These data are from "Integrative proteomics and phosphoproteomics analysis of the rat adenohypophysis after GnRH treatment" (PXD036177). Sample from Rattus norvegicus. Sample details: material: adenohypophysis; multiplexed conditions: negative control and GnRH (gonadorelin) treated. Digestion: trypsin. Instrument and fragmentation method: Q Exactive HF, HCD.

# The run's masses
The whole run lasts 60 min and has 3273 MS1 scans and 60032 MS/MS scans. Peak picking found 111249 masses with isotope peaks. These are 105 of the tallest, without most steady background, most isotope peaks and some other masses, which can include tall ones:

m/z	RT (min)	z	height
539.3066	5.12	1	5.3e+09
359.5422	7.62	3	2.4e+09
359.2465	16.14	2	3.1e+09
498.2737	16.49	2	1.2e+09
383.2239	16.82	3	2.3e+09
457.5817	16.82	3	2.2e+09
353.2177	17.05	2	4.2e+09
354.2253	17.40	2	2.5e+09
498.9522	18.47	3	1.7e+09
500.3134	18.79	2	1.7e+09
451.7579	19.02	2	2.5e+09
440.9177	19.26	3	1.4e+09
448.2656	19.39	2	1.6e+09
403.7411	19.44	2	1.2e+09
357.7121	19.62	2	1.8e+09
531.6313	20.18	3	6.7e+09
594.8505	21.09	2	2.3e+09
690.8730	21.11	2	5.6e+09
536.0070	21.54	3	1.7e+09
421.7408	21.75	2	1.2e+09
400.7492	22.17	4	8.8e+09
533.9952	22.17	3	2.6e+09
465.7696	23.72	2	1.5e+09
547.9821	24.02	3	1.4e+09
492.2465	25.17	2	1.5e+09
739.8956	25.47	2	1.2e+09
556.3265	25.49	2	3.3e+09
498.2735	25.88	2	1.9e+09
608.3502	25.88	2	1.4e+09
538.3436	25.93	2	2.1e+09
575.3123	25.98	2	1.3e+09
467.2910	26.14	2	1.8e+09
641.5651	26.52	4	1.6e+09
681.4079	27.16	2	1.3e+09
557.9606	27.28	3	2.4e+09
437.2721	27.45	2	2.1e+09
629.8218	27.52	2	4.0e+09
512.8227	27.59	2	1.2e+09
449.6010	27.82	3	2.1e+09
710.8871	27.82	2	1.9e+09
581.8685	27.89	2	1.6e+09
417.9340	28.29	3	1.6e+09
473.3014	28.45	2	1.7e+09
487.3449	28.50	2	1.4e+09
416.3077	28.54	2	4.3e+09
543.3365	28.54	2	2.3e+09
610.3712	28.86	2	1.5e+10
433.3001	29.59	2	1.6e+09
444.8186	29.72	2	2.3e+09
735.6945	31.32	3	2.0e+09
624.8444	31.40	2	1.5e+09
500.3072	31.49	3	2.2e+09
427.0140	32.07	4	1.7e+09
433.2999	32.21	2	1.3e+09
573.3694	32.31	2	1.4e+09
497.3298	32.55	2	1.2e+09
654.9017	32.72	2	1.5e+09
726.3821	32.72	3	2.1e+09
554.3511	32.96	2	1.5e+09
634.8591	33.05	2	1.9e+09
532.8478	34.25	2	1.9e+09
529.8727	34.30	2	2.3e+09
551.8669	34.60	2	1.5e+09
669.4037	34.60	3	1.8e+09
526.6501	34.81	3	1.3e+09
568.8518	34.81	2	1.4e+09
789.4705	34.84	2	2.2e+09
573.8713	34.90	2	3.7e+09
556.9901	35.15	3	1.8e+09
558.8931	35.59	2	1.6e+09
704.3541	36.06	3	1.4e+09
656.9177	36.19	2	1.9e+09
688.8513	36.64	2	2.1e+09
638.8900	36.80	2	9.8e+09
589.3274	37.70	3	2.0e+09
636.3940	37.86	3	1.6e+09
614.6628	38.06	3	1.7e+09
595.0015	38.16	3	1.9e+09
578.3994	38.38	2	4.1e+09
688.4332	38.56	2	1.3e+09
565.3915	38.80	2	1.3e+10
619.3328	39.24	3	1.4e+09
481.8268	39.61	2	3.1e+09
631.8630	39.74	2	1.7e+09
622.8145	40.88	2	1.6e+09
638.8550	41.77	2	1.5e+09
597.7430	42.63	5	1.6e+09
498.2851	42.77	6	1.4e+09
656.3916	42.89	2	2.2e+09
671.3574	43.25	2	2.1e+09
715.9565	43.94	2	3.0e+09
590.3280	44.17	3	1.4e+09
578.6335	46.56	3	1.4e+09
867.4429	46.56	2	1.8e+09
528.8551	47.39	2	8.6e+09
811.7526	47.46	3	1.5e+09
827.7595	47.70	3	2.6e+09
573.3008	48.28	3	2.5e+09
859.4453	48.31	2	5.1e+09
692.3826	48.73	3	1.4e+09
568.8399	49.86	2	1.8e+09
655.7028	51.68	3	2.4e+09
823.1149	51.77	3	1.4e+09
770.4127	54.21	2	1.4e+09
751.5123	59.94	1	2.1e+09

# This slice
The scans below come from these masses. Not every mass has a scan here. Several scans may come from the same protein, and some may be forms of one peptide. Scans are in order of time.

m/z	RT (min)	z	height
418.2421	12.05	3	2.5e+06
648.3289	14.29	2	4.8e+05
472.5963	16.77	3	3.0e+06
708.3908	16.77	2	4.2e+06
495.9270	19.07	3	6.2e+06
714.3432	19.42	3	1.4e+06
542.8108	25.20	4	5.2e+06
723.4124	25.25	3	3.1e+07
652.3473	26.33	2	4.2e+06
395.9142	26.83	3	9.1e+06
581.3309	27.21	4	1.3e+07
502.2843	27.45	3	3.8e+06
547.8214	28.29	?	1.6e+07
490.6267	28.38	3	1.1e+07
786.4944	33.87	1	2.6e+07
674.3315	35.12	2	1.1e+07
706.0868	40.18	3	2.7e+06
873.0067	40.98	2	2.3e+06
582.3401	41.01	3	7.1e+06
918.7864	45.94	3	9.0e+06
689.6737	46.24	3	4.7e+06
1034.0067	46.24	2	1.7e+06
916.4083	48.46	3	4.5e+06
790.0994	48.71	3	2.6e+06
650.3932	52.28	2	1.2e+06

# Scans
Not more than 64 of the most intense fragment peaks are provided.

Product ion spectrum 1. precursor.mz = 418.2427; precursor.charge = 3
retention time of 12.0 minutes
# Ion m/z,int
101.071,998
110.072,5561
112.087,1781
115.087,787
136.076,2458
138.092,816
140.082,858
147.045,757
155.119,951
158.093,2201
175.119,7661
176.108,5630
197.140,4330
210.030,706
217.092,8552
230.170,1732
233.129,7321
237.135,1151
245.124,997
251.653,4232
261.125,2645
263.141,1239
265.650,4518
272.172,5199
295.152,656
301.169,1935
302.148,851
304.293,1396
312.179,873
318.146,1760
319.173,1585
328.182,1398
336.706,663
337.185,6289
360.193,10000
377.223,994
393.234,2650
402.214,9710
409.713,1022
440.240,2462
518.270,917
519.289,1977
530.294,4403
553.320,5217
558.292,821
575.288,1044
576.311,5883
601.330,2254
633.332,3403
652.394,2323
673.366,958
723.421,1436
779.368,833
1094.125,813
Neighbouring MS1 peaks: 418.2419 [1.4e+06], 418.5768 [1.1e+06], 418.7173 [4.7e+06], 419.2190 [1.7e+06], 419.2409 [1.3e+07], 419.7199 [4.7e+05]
Peak identities: 101.071: imm. Q, 110.072: imm. H, 112.087: imm. R-NH3, 136.076: imm. Y, 158.093: y1-NH3, 175.119: y1, 230.170: tag ion, 265.650: b2(2+), 295.152: y2-NH3, 301.169: b3(2+), 312.179: y2, 393.234: b1, 440.240: y3, 530.294: b2, 553.320: y4, 601.330: b3, 652.394: y5, 723.421: y6
Peptide: (+229.16)-YHAVLQHR (confidence 0.99)
Protein: Solute carrier family 4 member 1 adaptor protein (Slc4a1ap, A0A8I6A1K0)

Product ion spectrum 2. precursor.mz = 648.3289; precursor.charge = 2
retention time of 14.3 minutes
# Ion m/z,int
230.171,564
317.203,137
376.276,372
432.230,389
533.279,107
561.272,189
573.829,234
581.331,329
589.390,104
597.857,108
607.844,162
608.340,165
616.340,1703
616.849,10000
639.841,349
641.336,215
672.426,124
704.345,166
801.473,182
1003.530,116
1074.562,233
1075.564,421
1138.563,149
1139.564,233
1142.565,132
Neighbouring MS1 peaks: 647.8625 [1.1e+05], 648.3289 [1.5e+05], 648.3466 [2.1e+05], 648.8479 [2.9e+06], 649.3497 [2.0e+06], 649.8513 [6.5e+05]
Peak identities: nothing assigned
Peptide: no peptide assigned

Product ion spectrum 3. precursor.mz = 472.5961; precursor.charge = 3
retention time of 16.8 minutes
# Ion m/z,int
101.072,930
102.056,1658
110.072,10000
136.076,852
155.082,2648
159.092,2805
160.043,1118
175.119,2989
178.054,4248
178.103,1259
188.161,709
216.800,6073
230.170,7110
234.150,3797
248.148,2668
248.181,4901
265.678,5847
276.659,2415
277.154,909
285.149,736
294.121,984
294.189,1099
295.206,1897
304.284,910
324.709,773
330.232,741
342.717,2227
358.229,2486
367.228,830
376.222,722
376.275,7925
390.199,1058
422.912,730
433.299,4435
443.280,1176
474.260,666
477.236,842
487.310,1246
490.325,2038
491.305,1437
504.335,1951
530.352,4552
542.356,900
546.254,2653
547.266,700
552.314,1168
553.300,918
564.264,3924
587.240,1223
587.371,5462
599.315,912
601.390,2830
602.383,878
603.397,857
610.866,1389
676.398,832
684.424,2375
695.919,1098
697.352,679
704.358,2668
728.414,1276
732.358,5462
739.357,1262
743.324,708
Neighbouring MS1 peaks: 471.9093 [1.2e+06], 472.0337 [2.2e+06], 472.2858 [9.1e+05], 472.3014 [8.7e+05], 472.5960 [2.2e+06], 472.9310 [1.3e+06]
Peak identities: 230.170: tag ion, 265.678: y3(2+), 294.189: y4(2+), 342.717: y5(2+), 376.275: y1, 390.199: b1, 433.299: y2, 477.236: b2, 530.352: y3, 546.254: b3-H2O, 564.264: b3, 587.371: y4, 684.424: y5, 704.358: a5, 732.358: b5
Peptide: (+229.16)-C(+57.02)SSPAPGPGK(+229.16) (confidence 0.99)
Protein: Actin-histidine N-methyltransferase (Setd3, G3V6U9)

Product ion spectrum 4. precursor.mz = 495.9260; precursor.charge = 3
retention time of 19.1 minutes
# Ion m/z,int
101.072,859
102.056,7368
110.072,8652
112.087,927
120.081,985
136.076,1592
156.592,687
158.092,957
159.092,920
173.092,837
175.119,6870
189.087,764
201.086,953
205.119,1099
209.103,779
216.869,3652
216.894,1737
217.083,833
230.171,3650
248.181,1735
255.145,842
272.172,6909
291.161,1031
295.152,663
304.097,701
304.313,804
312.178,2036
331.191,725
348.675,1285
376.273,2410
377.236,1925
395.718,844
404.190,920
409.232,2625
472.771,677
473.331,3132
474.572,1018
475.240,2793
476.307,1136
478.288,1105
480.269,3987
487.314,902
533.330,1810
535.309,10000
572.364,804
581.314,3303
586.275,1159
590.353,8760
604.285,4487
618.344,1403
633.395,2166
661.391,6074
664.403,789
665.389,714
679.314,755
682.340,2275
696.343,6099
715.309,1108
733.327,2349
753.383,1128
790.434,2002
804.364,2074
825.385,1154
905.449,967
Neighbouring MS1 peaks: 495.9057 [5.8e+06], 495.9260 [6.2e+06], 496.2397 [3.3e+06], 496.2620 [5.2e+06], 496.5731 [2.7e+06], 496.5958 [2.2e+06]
Peak identities: 102.056: imm. E, 110.072: imm. H, 112.087: imm. R-NH3, 120.081: imm. F, 158.092: y1-NH3, 173.092: internal-TA, 175.119: y1, 189.087: internal-N(+0.98)T-CO, 201.086: internal-AE, 205.119: y3(2+), 209.103: internal-AH, 217.083: internal-N(+0.98)T, 230.171: tag ion, 255.145: y2-NH3, 272.172: y2, 291.161: y5(2+), 348.675: y6(2+), 377.236: b1, 404.190: y7-H2O(2+), 409.232: y3, 476.307: b2, 480.269: y4, 533.330: b3, 581.314: y5, 590.353: b4, 633.395: a5, 661.391: b5, 679.314: y6-NH3, 696.343: y6, 790.434: b6, 825.385: y7, 905.449: b7
Peptide: (+229.16)-FVGGAEN(+0.98)TAHPR (confidence 0.99)
Protein: Insulin-like growth factor-binding protein 5 (Igfbp5, P24594)

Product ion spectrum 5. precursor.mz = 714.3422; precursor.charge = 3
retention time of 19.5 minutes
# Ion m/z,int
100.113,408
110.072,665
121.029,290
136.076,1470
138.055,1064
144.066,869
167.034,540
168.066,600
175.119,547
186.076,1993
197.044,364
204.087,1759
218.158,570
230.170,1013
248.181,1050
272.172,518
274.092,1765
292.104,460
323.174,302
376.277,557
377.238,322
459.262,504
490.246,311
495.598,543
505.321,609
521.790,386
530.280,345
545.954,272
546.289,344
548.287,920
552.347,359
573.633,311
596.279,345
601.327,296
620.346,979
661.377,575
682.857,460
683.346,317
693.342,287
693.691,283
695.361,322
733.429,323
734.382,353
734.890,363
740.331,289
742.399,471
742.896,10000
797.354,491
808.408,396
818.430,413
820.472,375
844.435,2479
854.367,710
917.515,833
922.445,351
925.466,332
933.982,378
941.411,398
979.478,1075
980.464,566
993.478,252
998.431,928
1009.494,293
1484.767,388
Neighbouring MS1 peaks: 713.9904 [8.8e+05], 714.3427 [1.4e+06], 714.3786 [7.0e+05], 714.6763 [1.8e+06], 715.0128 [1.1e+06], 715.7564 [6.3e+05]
Peak identities: 110.072: imm. H, 138.055: oxonium HexNAc fragment, 144.066: oxonium HexNAc fragment, 168.066: oxonium HexNAc-2H2O, 175.119: y1, 186.076: oxonium HexNAc-H2O, 204.087: oxonium HexNAc, 230.170: tag ion, 272.172: y2, 274.092: oxonium NeuAc-H2O, 292.104: oxonium NeuAc, 377.238: b1, 495.598: Y0(3+), 661.377: b5, 695.361: y6, 742.896: Y0(2+), 844.435: Y1(2+), 1009.494: y10, 1484.767: Y0
Peptide: (+229.16)-FVGGAENT(+656.23)AHPR (confidence 0.90)
Protein: Insulin-like growth factor-binding protein 5 (Igfbp5, P24594)

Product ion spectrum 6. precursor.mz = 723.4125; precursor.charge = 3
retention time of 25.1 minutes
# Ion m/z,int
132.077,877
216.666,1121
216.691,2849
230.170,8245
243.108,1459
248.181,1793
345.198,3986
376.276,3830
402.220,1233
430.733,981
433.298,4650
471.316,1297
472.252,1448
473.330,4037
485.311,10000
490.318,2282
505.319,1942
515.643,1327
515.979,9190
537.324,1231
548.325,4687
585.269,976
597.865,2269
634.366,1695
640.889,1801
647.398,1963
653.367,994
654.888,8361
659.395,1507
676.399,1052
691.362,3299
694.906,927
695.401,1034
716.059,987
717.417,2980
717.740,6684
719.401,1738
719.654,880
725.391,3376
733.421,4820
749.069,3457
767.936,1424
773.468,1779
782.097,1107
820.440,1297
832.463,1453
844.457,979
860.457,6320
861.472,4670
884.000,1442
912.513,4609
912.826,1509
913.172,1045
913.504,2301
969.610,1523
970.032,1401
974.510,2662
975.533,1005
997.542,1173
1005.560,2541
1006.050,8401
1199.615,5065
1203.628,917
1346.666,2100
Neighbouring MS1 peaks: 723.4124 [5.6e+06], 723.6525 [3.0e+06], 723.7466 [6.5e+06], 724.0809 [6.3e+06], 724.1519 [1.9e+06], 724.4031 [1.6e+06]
Peak identities: 230.170: tag ion, 345.198: b1, 376.276: y1, 402.220: b2, 430.733: y5(2+), 485.311: b5(2+), 505.319: y2, 597.865: b7(2+), 634.366: y3, 654.888: b8(2+), 694.906: b9-NH3(2+), 695.401: b9-NH3(2+) isotope, 717.417: precursor-H2O(3+), 717.740: precursor-NH3(3+), 767.936: b10(2+), 832.463: b11(2+), 860.457: y5, 884.000: y11(2+), 912.513: y12(2+), 969.610: b5, 974.510: y6, 1199.615: y8
Peptide: (+229.16)-DGPLK(+229.16)PQNPEEEK(+229.16) (confidence 0.99)
Protein: Zinc transporter SLC39A7 (Slc39a7, Q6MGB4)

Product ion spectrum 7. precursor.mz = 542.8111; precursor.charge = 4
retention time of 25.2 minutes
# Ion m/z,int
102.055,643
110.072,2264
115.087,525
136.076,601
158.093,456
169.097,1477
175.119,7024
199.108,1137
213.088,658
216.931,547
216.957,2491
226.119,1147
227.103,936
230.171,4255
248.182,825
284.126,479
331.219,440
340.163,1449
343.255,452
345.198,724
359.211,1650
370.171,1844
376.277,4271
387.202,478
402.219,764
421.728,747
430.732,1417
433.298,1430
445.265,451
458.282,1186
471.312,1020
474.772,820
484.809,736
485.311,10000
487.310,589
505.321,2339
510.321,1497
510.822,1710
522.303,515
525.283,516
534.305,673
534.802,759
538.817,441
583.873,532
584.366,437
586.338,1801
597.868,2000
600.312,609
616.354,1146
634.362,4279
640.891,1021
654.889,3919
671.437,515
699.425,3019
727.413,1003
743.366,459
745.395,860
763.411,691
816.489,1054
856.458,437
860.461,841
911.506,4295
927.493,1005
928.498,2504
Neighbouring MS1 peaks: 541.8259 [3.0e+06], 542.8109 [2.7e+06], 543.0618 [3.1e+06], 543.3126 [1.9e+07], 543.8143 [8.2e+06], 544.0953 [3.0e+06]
Same neutral mass as scan 6, at another charge and at about the same time. The peaks in common include that scan's b5(2+), b7(2+), b8(2+), y1, y2, y3, y5 and y5(2+).
Peak identities: 102.055: imm. E, 230.171: tag ion, 340.163: internal-PQN, 345.198: b1, 376.277: y1, 402.219: b2, 421.728: y5-H2O(2+), 430.732: y5(2+), 485.311: b5(2+), 487.310: y2-H2O, 505.321: y2, 597.868: b7(2+), 600.312: y8(2+), 616.354: y3-H2O, 634.362: y3, 654.889: b8(2+), 745.395: y4-H2O, 763.411: y4, 860.461: y5
Peptide: (+229.16)-DGPLK(+229.16)PQNPEEEK(+229.16) (confidence 0.99)
Protein: Zinc transporter SLC39A7 (Slc39a7, Q6MGB4)

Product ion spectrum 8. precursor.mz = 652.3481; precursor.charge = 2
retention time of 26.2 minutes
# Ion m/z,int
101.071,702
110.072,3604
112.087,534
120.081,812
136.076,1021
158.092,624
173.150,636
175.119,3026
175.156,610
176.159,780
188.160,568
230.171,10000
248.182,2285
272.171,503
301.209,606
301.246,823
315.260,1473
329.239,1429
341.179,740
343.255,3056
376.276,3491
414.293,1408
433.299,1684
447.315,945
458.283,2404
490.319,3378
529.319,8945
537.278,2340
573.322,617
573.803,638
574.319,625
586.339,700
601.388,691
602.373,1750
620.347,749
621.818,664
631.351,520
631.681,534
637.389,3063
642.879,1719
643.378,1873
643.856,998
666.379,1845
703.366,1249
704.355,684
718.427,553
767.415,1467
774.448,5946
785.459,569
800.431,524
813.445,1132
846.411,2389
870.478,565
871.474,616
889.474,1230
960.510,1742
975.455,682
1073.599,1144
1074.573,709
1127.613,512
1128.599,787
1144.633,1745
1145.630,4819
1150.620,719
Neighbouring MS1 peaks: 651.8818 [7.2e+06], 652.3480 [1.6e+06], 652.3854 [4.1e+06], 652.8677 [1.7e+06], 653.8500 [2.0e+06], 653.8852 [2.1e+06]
Peak identities: 101.071: imm. Q, 112.087: imm. R-NH3, 120.081: imm. F, 158.092: y1-NH3, 175.119: y1, 230.171: tag ion, 301.246: a1, 329.239: b1, 458.283: b2, 537.278: y4, 767.415: b5, 846.411: y7, 975.455: y8
Peptide: (+229.16)-VEPPDQSFR (confidence 0.65); anything else (confidence 0.35)
Protein: Pleckstrin homology domain-containing family M member 2 (Plekhm2, D4A932), if the peptide is right
Probable second peptide in the scan: (+229.16)-LADHFGGK(+229.16), 2+, precursor 651.88. Ions: 376.276: y1, 414.293: b2, 433.299: y2, 490.319: y3, 529.319: b3, 637.389: y4, 666.379: b4, 774.448: y5, 813.445: b5, 889.474: y6, 960.510: y7

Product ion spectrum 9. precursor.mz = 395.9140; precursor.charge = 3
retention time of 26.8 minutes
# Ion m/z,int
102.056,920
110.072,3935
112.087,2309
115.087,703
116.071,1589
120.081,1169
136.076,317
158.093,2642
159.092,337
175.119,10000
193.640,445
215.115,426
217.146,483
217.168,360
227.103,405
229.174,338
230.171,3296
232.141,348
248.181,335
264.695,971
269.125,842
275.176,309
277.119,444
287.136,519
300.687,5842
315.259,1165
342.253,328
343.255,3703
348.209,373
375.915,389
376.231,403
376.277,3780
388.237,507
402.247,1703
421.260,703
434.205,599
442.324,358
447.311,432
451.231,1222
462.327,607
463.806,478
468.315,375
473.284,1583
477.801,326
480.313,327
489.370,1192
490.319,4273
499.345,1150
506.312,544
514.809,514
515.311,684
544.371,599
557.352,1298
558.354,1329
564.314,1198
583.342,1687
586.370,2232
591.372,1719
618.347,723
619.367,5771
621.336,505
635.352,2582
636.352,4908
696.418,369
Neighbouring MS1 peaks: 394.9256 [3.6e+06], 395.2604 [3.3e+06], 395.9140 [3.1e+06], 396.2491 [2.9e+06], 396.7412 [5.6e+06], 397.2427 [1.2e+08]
Peak identities: 112.087: imm. R-NH3, 158.093: y1-NH3, 175.119: y1, 193.640: b1(2+), 215.115: y2-NH3, 230.171: tag ion, 232.141: y2, 300.687: b3(2+), 402.247: y4, 421.260: b6(2+), 468.315: b2-NH3, 473.284: y5, 477.801: b7(2+), 506.312: b8(2+), 583.342: b3-NH3, 586.370: y6, 696.418: b4-NH3
Peptide: (+229.16)-RVDIAGLGR (confidence 0.99)
Protein: Putative pre-mRNA-splicing factor ATP-dependent RNA helicase DHX32 (Dhx32, A6HX39)

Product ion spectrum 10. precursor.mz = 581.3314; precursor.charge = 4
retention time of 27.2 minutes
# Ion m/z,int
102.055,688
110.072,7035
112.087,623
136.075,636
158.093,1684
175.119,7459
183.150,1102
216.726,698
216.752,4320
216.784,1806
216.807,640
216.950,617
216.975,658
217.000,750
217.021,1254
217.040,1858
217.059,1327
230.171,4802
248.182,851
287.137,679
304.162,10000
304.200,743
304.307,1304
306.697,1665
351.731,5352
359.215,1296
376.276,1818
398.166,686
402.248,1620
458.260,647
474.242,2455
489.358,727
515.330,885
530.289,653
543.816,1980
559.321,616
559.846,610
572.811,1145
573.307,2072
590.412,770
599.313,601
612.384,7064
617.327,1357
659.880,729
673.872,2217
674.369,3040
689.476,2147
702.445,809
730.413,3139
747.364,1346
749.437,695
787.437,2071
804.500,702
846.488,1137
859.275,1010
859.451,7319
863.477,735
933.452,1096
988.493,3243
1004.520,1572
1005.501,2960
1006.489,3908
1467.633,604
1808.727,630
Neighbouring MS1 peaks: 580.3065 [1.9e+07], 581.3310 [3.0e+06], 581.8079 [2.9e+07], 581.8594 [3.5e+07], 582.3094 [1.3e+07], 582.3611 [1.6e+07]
Peak identities: 102.055: imm. E, 110.072: imm. H, 112.087: imm. R-NH3, 136.075: imm. Y, 158.093: y1-NH3, 175.119: y1, 230.171: tag ion, 306.697: y6(2+), 351.731: b2(2+), 402.248: y4, 515.330: y5, 543.816: b6(2+), 612.384: y6, 673.872: b8(2+), 674.369: b8(2+) isotope, 730.413: b9(2+), 749.437: y7, 787.437: b10(2+), 863.477: y8
Peptide: (+229.16)-K(+229.16)DPEGTPYINHPIGVAR (confidence 0.99)
Protein: Guanosine-3',5'-bis(diphosphate) 3'-pyrophosphohydrolase MESH1 (Hddc3, A6JCA5)

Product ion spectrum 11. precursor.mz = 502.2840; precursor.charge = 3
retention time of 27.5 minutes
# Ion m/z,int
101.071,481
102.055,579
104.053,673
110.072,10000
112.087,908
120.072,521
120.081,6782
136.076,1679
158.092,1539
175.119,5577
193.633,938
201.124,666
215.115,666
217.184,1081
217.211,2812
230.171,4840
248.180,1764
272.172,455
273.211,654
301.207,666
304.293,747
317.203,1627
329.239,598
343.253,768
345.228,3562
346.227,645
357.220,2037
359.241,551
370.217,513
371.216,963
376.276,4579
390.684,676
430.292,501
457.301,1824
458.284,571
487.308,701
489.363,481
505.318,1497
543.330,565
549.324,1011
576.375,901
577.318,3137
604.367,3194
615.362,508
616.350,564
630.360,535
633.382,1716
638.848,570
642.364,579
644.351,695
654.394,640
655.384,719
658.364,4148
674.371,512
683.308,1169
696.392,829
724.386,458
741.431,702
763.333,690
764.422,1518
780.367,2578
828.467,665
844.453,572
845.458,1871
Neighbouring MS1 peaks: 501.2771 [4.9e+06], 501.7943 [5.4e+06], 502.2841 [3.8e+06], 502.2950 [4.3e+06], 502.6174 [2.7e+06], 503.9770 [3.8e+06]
Peak identities: 101.071: imm. Q, 102.055: imm. E, 104.053: imm. M, 110.072: imm. H, 120.081: imm. F, 230.171: tag ion, 329.239: b1, 371.216: b4(2+), 376.276: y1, 457.301: b2, 487.308: y2-H2O, 505.318: y2, 576.375: a3, 604.367: b3, 615.362: y3-H2O, 616.350: y3-NH3, 633.382: y3, 741.431: b4, 764.422: y4
Peptide: (+229.16)-VQFHMQEK(+229.16) (confidence 0.99)
Protein: C2 calcium-dependent domain containing 2 (C2cd2, A6IQH6)

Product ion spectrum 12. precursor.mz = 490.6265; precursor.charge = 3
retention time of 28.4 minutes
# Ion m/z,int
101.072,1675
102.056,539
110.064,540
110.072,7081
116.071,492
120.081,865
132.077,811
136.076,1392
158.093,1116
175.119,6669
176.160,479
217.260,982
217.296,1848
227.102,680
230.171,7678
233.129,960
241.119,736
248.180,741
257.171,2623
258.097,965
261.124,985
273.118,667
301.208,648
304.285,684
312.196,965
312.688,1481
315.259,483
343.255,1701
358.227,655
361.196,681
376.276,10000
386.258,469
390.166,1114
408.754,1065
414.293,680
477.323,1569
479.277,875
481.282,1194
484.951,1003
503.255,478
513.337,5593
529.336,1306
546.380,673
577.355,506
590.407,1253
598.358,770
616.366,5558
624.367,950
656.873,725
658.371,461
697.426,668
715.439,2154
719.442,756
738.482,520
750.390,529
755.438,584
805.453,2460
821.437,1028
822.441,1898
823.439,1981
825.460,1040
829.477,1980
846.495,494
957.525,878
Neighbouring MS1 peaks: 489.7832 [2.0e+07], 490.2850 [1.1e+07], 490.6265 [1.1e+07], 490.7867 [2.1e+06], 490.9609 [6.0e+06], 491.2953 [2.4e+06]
Peak identities: 101.072: imm. Q, 110.072: imm. H, 230.171: tag ion, 257.171: y2(2+), 312.688: y3-NH3(2+), 315.259: a1, 343.255: b1, 376.276: y1, 484.951: precursor-NH3(3+), 513.337: y2, 529.336: b2, 598.358: b3-H2O, 616.366: b3, 624.367: y3-NH3, 697.426: b4-H2O, 715.439: b4, 755.438: y4, 829.477: b5
Peptide: (+229.16)-IWSVNQHK(+229.16) (confidence 0.99)
Protein: WD repeat-containing protein 48 (Wdr48, A6I3Y0)

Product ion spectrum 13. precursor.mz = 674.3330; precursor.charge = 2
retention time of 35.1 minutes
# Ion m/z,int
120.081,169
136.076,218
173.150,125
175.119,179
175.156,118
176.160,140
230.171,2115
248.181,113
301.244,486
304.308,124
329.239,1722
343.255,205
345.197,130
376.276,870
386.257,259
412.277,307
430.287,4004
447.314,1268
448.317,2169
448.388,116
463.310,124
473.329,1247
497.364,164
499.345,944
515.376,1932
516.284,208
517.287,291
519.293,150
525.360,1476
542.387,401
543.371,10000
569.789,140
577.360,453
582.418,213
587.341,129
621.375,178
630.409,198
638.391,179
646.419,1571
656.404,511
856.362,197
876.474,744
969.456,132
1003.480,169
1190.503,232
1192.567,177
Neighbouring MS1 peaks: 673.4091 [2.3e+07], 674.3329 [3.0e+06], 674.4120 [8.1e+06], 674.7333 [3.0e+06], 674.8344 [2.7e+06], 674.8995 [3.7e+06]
Peak identities: 120.081: imm. F, 136.076: imm. Y, 175.119: y1, 230.171: tag ion, 345.197: b1, 969.456: b6
Peptide: (+229.16)-DTSYC(+57.02)LFGR (confidence 0.90)
Protein: Solute carrier family 4 member 1 adaptor protein (Slc4a1ap, A0A8I6A1K0)

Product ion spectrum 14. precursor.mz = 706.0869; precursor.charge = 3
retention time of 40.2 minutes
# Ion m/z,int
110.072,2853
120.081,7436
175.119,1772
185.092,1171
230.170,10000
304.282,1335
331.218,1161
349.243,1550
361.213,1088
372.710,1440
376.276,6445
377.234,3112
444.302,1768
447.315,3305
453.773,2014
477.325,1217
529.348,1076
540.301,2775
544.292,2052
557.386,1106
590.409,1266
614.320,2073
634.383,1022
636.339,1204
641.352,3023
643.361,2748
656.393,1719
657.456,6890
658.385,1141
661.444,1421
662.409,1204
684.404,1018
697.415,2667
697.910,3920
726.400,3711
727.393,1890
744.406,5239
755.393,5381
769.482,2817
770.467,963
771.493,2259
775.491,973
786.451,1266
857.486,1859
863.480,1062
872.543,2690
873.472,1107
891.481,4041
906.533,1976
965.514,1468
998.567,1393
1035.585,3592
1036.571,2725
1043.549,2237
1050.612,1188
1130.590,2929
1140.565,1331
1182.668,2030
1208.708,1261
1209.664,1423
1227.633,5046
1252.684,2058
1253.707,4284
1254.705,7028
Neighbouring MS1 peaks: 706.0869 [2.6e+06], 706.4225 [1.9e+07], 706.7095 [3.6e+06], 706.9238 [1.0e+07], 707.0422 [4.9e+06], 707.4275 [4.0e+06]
Peak identities: 110.072: imm. H, 230.170: tag ion, 376.276: y1, 453.773: b6(2+), 477.325: y2, 590.409: y3, 656.393: b4, 661.444: y4, 727.393: b11(2+), 769.482: b5, 906.533: b6, 998.567: y7, 1208.708: y9
Peptide: (+229.16)-QVAQLHPLSSYAITK(+229.16) as its M+2 isotope (confidence 0.99)
Protein: Putative pre-mRNA-splicing factor ATP-dependent RNA helicase DHX32 (Dhx32, A6HX39)

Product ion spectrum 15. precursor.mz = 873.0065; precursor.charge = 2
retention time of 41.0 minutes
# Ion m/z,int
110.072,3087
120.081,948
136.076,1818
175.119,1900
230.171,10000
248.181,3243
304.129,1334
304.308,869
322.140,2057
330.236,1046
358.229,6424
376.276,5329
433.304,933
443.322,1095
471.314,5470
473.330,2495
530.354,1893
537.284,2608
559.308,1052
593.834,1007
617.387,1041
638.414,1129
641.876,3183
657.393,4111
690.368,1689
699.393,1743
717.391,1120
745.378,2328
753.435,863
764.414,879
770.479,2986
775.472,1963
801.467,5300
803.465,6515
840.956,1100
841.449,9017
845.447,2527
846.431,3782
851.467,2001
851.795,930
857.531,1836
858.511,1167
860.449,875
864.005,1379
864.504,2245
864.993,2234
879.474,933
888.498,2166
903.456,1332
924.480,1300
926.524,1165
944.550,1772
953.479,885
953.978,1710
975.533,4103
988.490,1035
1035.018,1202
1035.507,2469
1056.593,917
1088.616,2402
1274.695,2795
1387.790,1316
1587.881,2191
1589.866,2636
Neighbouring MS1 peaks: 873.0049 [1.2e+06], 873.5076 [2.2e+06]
Peak identities: 230.171: tag ion, 330.236: a1, 358.229: b1, 376.276: y1, 443.322: a2, 471.314: b2, 473.330: y2, 530.354: y3, 617.387: y4, 657.393: b3, 770.479: b4, 801.467: y6, 864.005: precursor-H2O(2+), 864.504: precursor-H2O(2+) isotope, 888.498: y7, 926.524: b6-H2O, 944.550: b6, 975.533: y8, 1088.616: y9, 1274.695: y10, 1387.790: y11
Peptide: (+229.16)-QIWLSSPSSGPK(+229.16) (confidence 0.99)
Protein: Frataxin, mitochondrial (Fxn, M0RAK4)

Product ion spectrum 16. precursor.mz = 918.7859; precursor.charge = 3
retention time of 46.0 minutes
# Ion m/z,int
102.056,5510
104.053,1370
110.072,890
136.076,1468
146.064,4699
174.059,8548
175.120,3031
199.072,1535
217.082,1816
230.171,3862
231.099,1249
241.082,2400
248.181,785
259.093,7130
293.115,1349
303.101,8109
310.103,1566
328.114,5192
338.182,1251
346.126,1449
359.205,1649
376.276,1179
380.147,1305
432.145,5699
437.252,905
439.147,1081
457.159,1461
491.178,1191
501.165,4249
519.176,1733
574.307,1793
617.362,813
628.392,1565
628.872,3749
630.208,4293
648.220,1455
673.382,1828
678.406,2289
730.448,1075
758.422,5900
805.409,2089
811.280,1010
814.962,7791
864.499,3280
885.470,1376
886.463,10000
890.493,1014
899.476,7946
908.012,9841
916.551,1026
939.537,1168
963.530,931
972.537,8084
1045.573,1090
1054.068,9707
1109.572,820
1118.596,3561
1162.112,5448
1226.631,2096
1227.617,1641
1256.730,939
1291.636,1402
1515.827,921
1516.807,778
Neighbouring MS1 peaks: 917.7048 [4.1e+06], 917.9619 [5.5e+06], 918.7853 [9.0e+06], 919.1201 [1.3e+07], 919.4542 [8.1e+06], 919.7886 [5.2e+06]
Peak identities: 102.056: imm. E, 104.053: imm. M, 110.072: imm. H, 136.076: imm. Y, 146.064: a1, 174.059: b1, 175.120: y1, 199.072: internal-ES-H2O, 217.082: internal-ES, 230.171: tag ion, 231.099: internal-EE-CO, 241.082: internal-EE-H2O, 259.093: internal-EE, 293.115: internal-EY, 303.101: b2, 328.114: internal-EES-H2O, 338.182: y2, 346.126: internal-EES, 380.147: internal-SEY, 432.145: b3, 437.252: y3, 491.178: a4, 501.165: b4-H2O, 519.176: b4, 574.307: y4, 617.362: internal-C(+57.02)VK(+229.16), 628.872: y8(2+), 630.208: b5-H2O, 648.220: b5, 673.382: y5, 678.406: y9(2+), 730.448: internal-LC(+57.02)VK(+229.16), 758.422: y10(2+), 811.280: b6, 814.962: y11(2+), 864.499: y12(2+), 899.476: y7, 908.012: y13(2+), 963.530: y14-H2O(2+), 972.537: y14(2+), 1054.068: y15(2+), 1118.596: y16(2+), 1162.112: y17(2+), 1226.631: y18(2+), 1256.730: y8, 1515.827: y10
Peptide: (+42.01)-MEESEYESVLC(+57.02)VK(+229.16)PEVHVYR (confidence 0.99)
Protein: Adaptin ear-binding coat-associated protein 2 (Necap2, Q6P756)

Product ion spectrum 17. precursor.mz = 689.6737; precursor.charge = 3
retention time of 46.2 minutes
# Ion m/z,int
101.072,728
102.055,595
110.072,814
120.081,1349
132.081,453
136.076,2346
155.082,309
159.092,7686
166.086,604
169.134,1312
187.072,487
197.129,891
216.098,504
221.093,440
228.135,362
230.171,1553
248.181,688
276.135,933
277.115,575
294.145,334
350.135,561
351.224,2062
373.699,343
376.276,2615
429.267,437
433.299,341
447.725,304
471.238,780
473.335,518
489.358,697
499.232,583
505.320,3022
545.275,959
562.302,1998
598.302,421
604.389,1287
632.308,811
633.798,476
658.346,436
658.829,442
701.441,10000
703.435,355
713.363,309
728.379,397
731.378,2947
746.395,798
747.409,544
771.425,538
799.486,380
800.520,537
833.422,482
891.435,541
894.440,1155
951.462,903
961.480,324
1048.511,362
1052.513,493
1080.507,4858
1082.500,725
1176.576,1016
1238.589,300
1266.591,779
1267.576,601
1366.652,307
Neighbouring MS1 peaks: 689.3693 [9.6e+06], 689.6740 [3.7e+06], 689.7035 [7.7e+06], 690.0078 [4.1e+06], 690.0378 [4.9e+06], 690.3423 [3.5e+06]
Peak identities: 101.072: imm. Q, 120.081: imm. F, 159.092: imm. W, 166.086: y1, 216.098: internal-GTG, 230.171: tag ion, 276.135: y2-H2O, 277.115: y2-NH3, 294.145: y2, 471.238: internal-GWVQ, 499.232: internal-PGTGW, 562.302: b4, 598.302: internal-PGTGWV, 728.379: b6-H2O, 746.395: b6, 833.422: b7, 891.435: y8, 961.480: b8, 1048.511: b9, 1176.576: b10
Peptide: (+229.16)-STGSPSSQSQPGTGWVQF (confidence 0.90)
Protein: Adaptin ear-binding coat-associated protein 2 (Necap2, Q6P756)
Probable second peptide in the scan: (+229.16)-EADSVYGEWVPVEK(+229.16), 3+, precursor 689.37. Ions: 376.276: y1, 505.320: y2, 545.275: b3, 604.389: y3, 632.308: b4, 701.441: y4, 731.378: b5, 894.440: b6, 951.462: b7, 1080.507: b8, 1266.591: b9

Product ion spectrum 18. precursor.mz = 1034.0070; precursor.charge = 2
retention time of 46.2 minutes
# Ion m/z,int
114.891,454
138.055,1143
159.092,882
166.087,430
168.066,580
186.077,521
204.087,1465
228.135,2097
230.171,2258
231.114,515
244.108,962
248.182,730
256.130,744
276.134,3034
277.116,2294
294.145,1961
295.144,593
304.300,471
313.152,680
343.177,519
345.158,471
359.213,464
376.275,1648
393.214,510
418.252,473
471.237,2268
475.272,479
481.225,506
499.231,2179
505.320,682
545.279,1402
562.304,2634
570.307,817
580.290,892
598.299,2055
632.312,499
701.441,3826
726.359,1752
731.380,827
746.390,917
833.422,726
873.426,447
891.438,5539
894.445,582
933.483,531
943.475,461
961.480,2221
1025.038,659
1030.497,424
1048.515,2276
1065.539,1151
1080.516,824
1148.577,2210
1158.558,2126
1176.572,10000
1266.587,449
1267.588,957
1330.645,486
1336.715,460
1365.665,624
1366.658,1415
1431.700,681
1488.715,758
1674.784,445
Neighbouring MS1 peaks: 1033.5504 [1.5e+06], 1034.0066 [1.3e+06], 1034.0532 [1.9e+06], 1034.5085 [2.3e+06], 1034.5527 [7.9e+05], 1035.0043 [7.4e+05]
The same neutral mass as scan 17, at another charge and at about the same time. The peaks in common include that scan's b6, b7, b8, b9, b10, y1, y2 and y8.
Peak identities: 159.092: imm. W, 166.087: y1, 228.135: internal-VQ, 230.171: tag ion, 244.108: internal-GW, 256.130: internal-PGT, 276.134: y2-H2O, 277.116: y2-NH3, 294.145: y2, 313.152: internal-SQP, 343.177: internal-GWV, 345.158: internal-TGW, 393.214: y3, 418.252: b2, 471.237: internal-GWVQ, 475.272: b3, 499.231: internal-PGTGW, 562.304: b4, 598.299: internal-PGTGWV, 746.390: b6, 833.422: b7, 873.426: y8-H2O, 891.438: y8, 933.483: a8, 943.475: b8-H2O, 961.480: b8, 1030.497: b9-H2O, 1048.515: b9, 1148.577: a10, 1158.558: b10-H2O, 1176.572: b10, 1330.645: b12, 1431.700: b13, 1488.715: b14, 1674.784: b15
Peptide: (+229.16)-STGSPSSQSQPGTGWVQF (confidence 0.99)
Protein: Adaptin ear-binding coat-associated protein 2 (Necap2, Q6P756)
Probable second peptide in the scan: (+229.16)-EADSVYGEWVPVEK(+229.16), 2+, precursor 1033.55. Ions: 376.275: y1, 505.320: y2, 545.279: b3, 632.312: b4, 701.441: y4, 731.380: b5, 894.445: b6, 1266.587: b9

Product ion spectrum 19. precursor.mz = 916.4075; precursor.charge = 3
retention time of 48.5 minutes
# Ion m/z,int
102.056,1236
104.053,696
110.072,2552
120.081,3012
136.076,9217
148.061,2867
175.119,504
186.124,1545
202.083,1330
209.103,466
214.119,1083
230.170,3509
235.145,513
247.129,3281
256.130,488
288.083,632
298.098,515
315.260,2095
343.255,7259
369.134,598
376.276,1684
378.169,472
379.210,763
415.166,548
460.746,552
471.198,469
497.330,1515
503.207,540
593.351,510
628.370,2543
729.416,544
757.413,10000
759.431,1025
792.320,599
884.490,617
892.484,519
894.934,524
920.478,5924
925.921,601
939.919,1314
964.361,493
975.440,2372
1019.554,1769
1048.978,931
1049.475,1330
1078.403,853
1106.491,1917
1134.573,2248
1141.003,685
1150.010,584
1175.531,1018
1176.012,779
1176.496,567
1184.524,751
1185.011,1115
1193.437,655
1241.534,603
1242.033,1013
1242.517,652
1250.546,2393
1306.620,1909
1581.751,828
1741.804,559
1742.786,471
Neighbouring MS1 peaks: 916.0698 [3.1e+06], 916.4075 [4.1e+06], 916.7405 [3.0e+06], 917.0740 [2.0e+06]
Peak identities: 102.056: imm. E, 104.053: imm. M, 110.072: imm. H, 120.081: imm. F, 136.076: imm. Y, 148.061: y1, 186.124: internal-NV-CO, 202.083: internal-SN, 209.103: internal-HA, 214.119: internal-NV, 230.170: tag ion, 247.129: y2, 288.083: internal-DGD, 298.098: internal-C(+57.02)H, 315.260: a1, 343.255: b1, 369.134: internal-C(+57.02)HA, 378.169: internal-YVD, 415.166: internal-PGME, 471.198: internal-HAFD, 497.330: b3, 628.370: b4, 729.416: a5, 757.413: b5, 892.484: a6, 920.478: b6, 939.919: b14(2+), 975.440: b15(2+), 1019.554: b7, 1048.978: b16(2+), 1049.475: b16(2+) isotope, 1106.491: b17(2+), 1134.573: b8, 1141.003: b18-H2O(2+), 1150.010: b18(2+), 1184.524: b19-H2O(2+), 1185.011: b19-NH3(2+), 1241.534: b20-H2O(2+), 1242.033: b20-NH3(2+), 1250.546: b20(2+), 1306.620: b10, 1581.751: b12
Peptide: (+229.16)-LPGMEYVDGDFQC(+57.02)HAFDSSNVE as its M+1 isotope (confidence 0.99)
Protein: Insulin-like growth factor-binding protein 5 (Igfbp5, P24594)

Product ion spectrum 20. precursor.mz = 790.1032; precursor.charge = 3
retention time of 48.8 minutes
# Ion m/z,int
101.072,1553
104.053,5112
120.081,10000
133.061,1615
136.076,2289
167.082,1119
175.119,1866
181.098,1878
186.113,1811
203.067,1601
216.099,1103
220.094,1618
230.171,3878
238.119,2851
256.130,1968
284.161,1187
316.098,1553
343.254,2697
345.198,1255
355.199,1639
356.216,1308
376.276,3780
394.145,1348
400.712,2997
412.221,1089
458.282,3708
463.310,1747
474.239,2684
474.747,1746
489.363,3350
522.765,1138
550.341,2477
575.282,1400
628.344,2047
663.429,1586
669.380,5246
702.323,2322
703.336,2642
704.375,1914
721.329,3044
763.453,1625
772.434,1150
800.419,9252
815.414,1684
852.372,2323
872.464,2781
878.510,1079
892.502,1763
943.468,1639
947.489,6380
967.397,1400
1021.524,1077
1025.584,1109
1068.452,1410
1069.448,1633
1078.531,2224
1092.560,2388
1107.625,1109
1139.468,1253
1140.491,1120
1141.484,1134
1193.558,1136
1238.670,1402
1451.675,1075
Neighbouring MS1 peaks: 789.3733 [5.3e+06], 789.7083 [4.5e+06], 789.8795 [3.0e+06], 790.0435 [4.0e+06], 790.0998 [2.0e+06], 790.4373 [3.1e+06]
Peak identities: 101.072: imm. Q, 120.081: imm. F, 230.171: tag ion, 345.198: b1, 376.276: y1, 463.310: y2, 550.341: y3, 663.429: y4, 702.323: b5, 815.414: b6, 878.510: y6, 943.468: b7, 1025.584: y7, 1107.625: y8-NH3
Peptide: (+229.16)-DNAGDIQTLSVFNTLSSK(+229.16) (confidence 0.90)
Protein: Germinal-center associated nuclear protein (Mcm3ap, A6JKD0)

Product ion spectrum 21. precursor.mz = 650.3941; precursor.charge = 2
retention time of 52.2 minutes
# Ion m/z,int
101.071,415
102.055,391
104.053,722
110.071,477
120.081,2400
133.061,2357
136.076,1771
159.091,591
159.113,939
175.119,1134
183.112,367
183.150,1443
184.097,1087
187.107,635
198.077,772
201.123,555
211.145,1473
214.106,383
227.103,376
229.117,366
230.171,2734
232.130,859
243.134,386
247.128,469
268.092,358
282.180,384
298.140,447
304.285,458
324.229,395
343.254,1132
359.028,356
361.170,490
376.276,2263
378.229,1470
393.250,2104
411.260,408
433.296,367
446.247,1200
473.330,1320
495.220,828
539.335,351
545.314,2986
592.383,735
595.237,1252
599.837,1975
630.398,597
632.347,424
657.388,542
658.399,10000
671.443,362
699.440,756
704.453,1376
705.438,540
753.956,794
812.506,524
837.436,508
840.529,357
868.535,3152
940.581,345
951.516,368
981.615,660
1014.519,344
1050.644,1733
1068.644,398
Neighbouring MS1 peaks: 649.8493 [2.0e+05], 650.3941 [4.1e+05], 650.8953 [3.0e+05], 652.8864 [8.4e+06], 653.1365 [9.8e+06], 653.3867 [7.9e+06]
Peak identities: 133.061: y1, 230.171: tag ion, 232.130: y2, 324.229: internal-IPL, 411.260: internal-PLLS, 446.247: b2, 545.314: b3, 658.399: b4, 868.535: b6, 981.615: b7, 1050.644: b8-H2O, 1068.644: b8
Peptide: (+229.16)-TDVIPLLSVN (confidence 0.99)
Protein: Pleckstrin homology domain-containing family M member 2 (Plekhm2, D4A932)

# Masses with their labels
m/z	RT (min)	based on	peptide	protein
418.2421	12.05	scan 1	(+229.16)-YHAVLQHR	Slc4a1ap
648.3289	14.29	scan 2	unknown	-
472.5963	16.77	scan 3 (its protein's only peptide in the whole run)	(+229.16)-C(+57.02)SSPAPGPGK(+229.16)	Setd3 (rests on one peptide)
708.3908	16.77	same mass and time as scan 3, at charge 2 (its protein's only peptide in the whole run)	(+229.16)-C(+57.02)SSPAPGPGK(+229.16)	Setd3 (rests on one peptide)
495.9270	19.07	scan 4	(+229.16)-FVGGAEN(+0.98)TAHPR	Igfbp5
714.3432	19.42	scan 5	(+229.16)-FVGGAENT(+656.23)AHPR	Igfbp5
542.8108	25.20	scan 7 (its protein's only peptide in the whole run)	(+229.16)-DGPLK(+229.16)PQNPEEEK(+229.16)	Slc39a7 (rests on one peptide)
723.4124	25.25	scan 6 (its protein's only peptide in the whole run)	(+229.16)-DGPLK(+229.16)PQNPEEEK(+229.16)	Slc39a7 (rests on one peptide)
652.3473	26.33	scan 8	(+229.16)-VEPPDQSFR (uncertain)	Plekhm2, if the peptide is right
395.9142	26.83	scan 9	(+229.16)-RVDIAGLGR	Dhx32
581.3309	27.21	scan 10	(+229.16)-K(+229.16)DPEGTPYINHPIGVAR	Hddc3
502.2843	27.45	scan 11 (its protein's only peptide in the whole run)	(+229.16)-VQFHMQEK(+229.16)	C2cd2 (rests on one peptide)
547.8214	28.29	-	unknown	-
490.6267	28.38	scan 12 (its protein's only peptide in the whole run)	(+229.16)-IWSVNQHK(+229.16)	Wdr48 (rests on one peptide)
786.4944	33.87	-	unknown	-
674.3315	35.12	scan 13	(+229.16)-DTSYC(+57.02)LFGR	Slc4a1ap
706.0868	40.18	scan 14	(+229.16)-QVAQLHPLSSYAITK(+229.16) as its M+2 isotope	Dhx32
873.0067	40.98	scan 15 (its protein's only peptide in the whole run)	(+229.16)-QIWLSSPSSGPK(+229.16)	Fxn (rests on one peptide)
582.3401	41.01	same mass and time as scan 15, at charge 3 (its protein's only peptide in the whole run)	(+229.16)-QIWLSSPSSGPK(+229.16)	Fxn (rests on one peptide)
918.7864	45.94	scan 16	(+42.01)-MEESEYESVLC(+57.02)VK(+229.16)PEVHVYR	Necap2
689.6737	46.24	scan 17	(+229.16)-STGSPSSQSQPGTGWVQF	Necap2
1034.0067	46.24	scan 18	(+229.16)-STGSPSSQSQPGTGWVQF	Necap2
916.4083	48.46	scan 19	(+229.16)-LPGMEYVDGDFQC(+57.02)HAFDSSNVE as its M+1 isotope	Igfbp5
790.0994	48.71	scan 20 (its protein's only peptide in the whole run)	(+229.16)-DNAGDIQTLSVFNTLSSK(+229.16)	Mcm3ap (rests on one peptide)
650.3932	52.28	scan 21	(+229.16)-TDVIPLLSVN	Plekhm2

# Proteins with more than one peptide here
- Scans 1 and 13: 2 peptides of Solute carrier family 4 member 1 adaptor protein (Slc4a1ap, A0A8I6A1K0). These scans cover residues 131-139 and 155-162 of its 738 residues.
- Scans 4, 5 and 19: 2 peptides of Insulin-like growth factor-binding protein 5 (Igfbp5, P24594). These scans cover residues 164-175 and 250-271 of its 271 residues.
- Scans 9 and 14: 2 peptides of Putative pre-mRNA-splicing factor ATP-dependent RNA helicase DHX32 (Dhx32, A6HX39). These scans cover residues 443-451 and 653-667 of its 751 residues.
- Scans 16, 17 and 18: 2 peptides of Adaptin ear-binding coat-associated protein 2 (Necap2, Q6P756). These scans cover residues 1-20 and 246-263 of its 263 residues.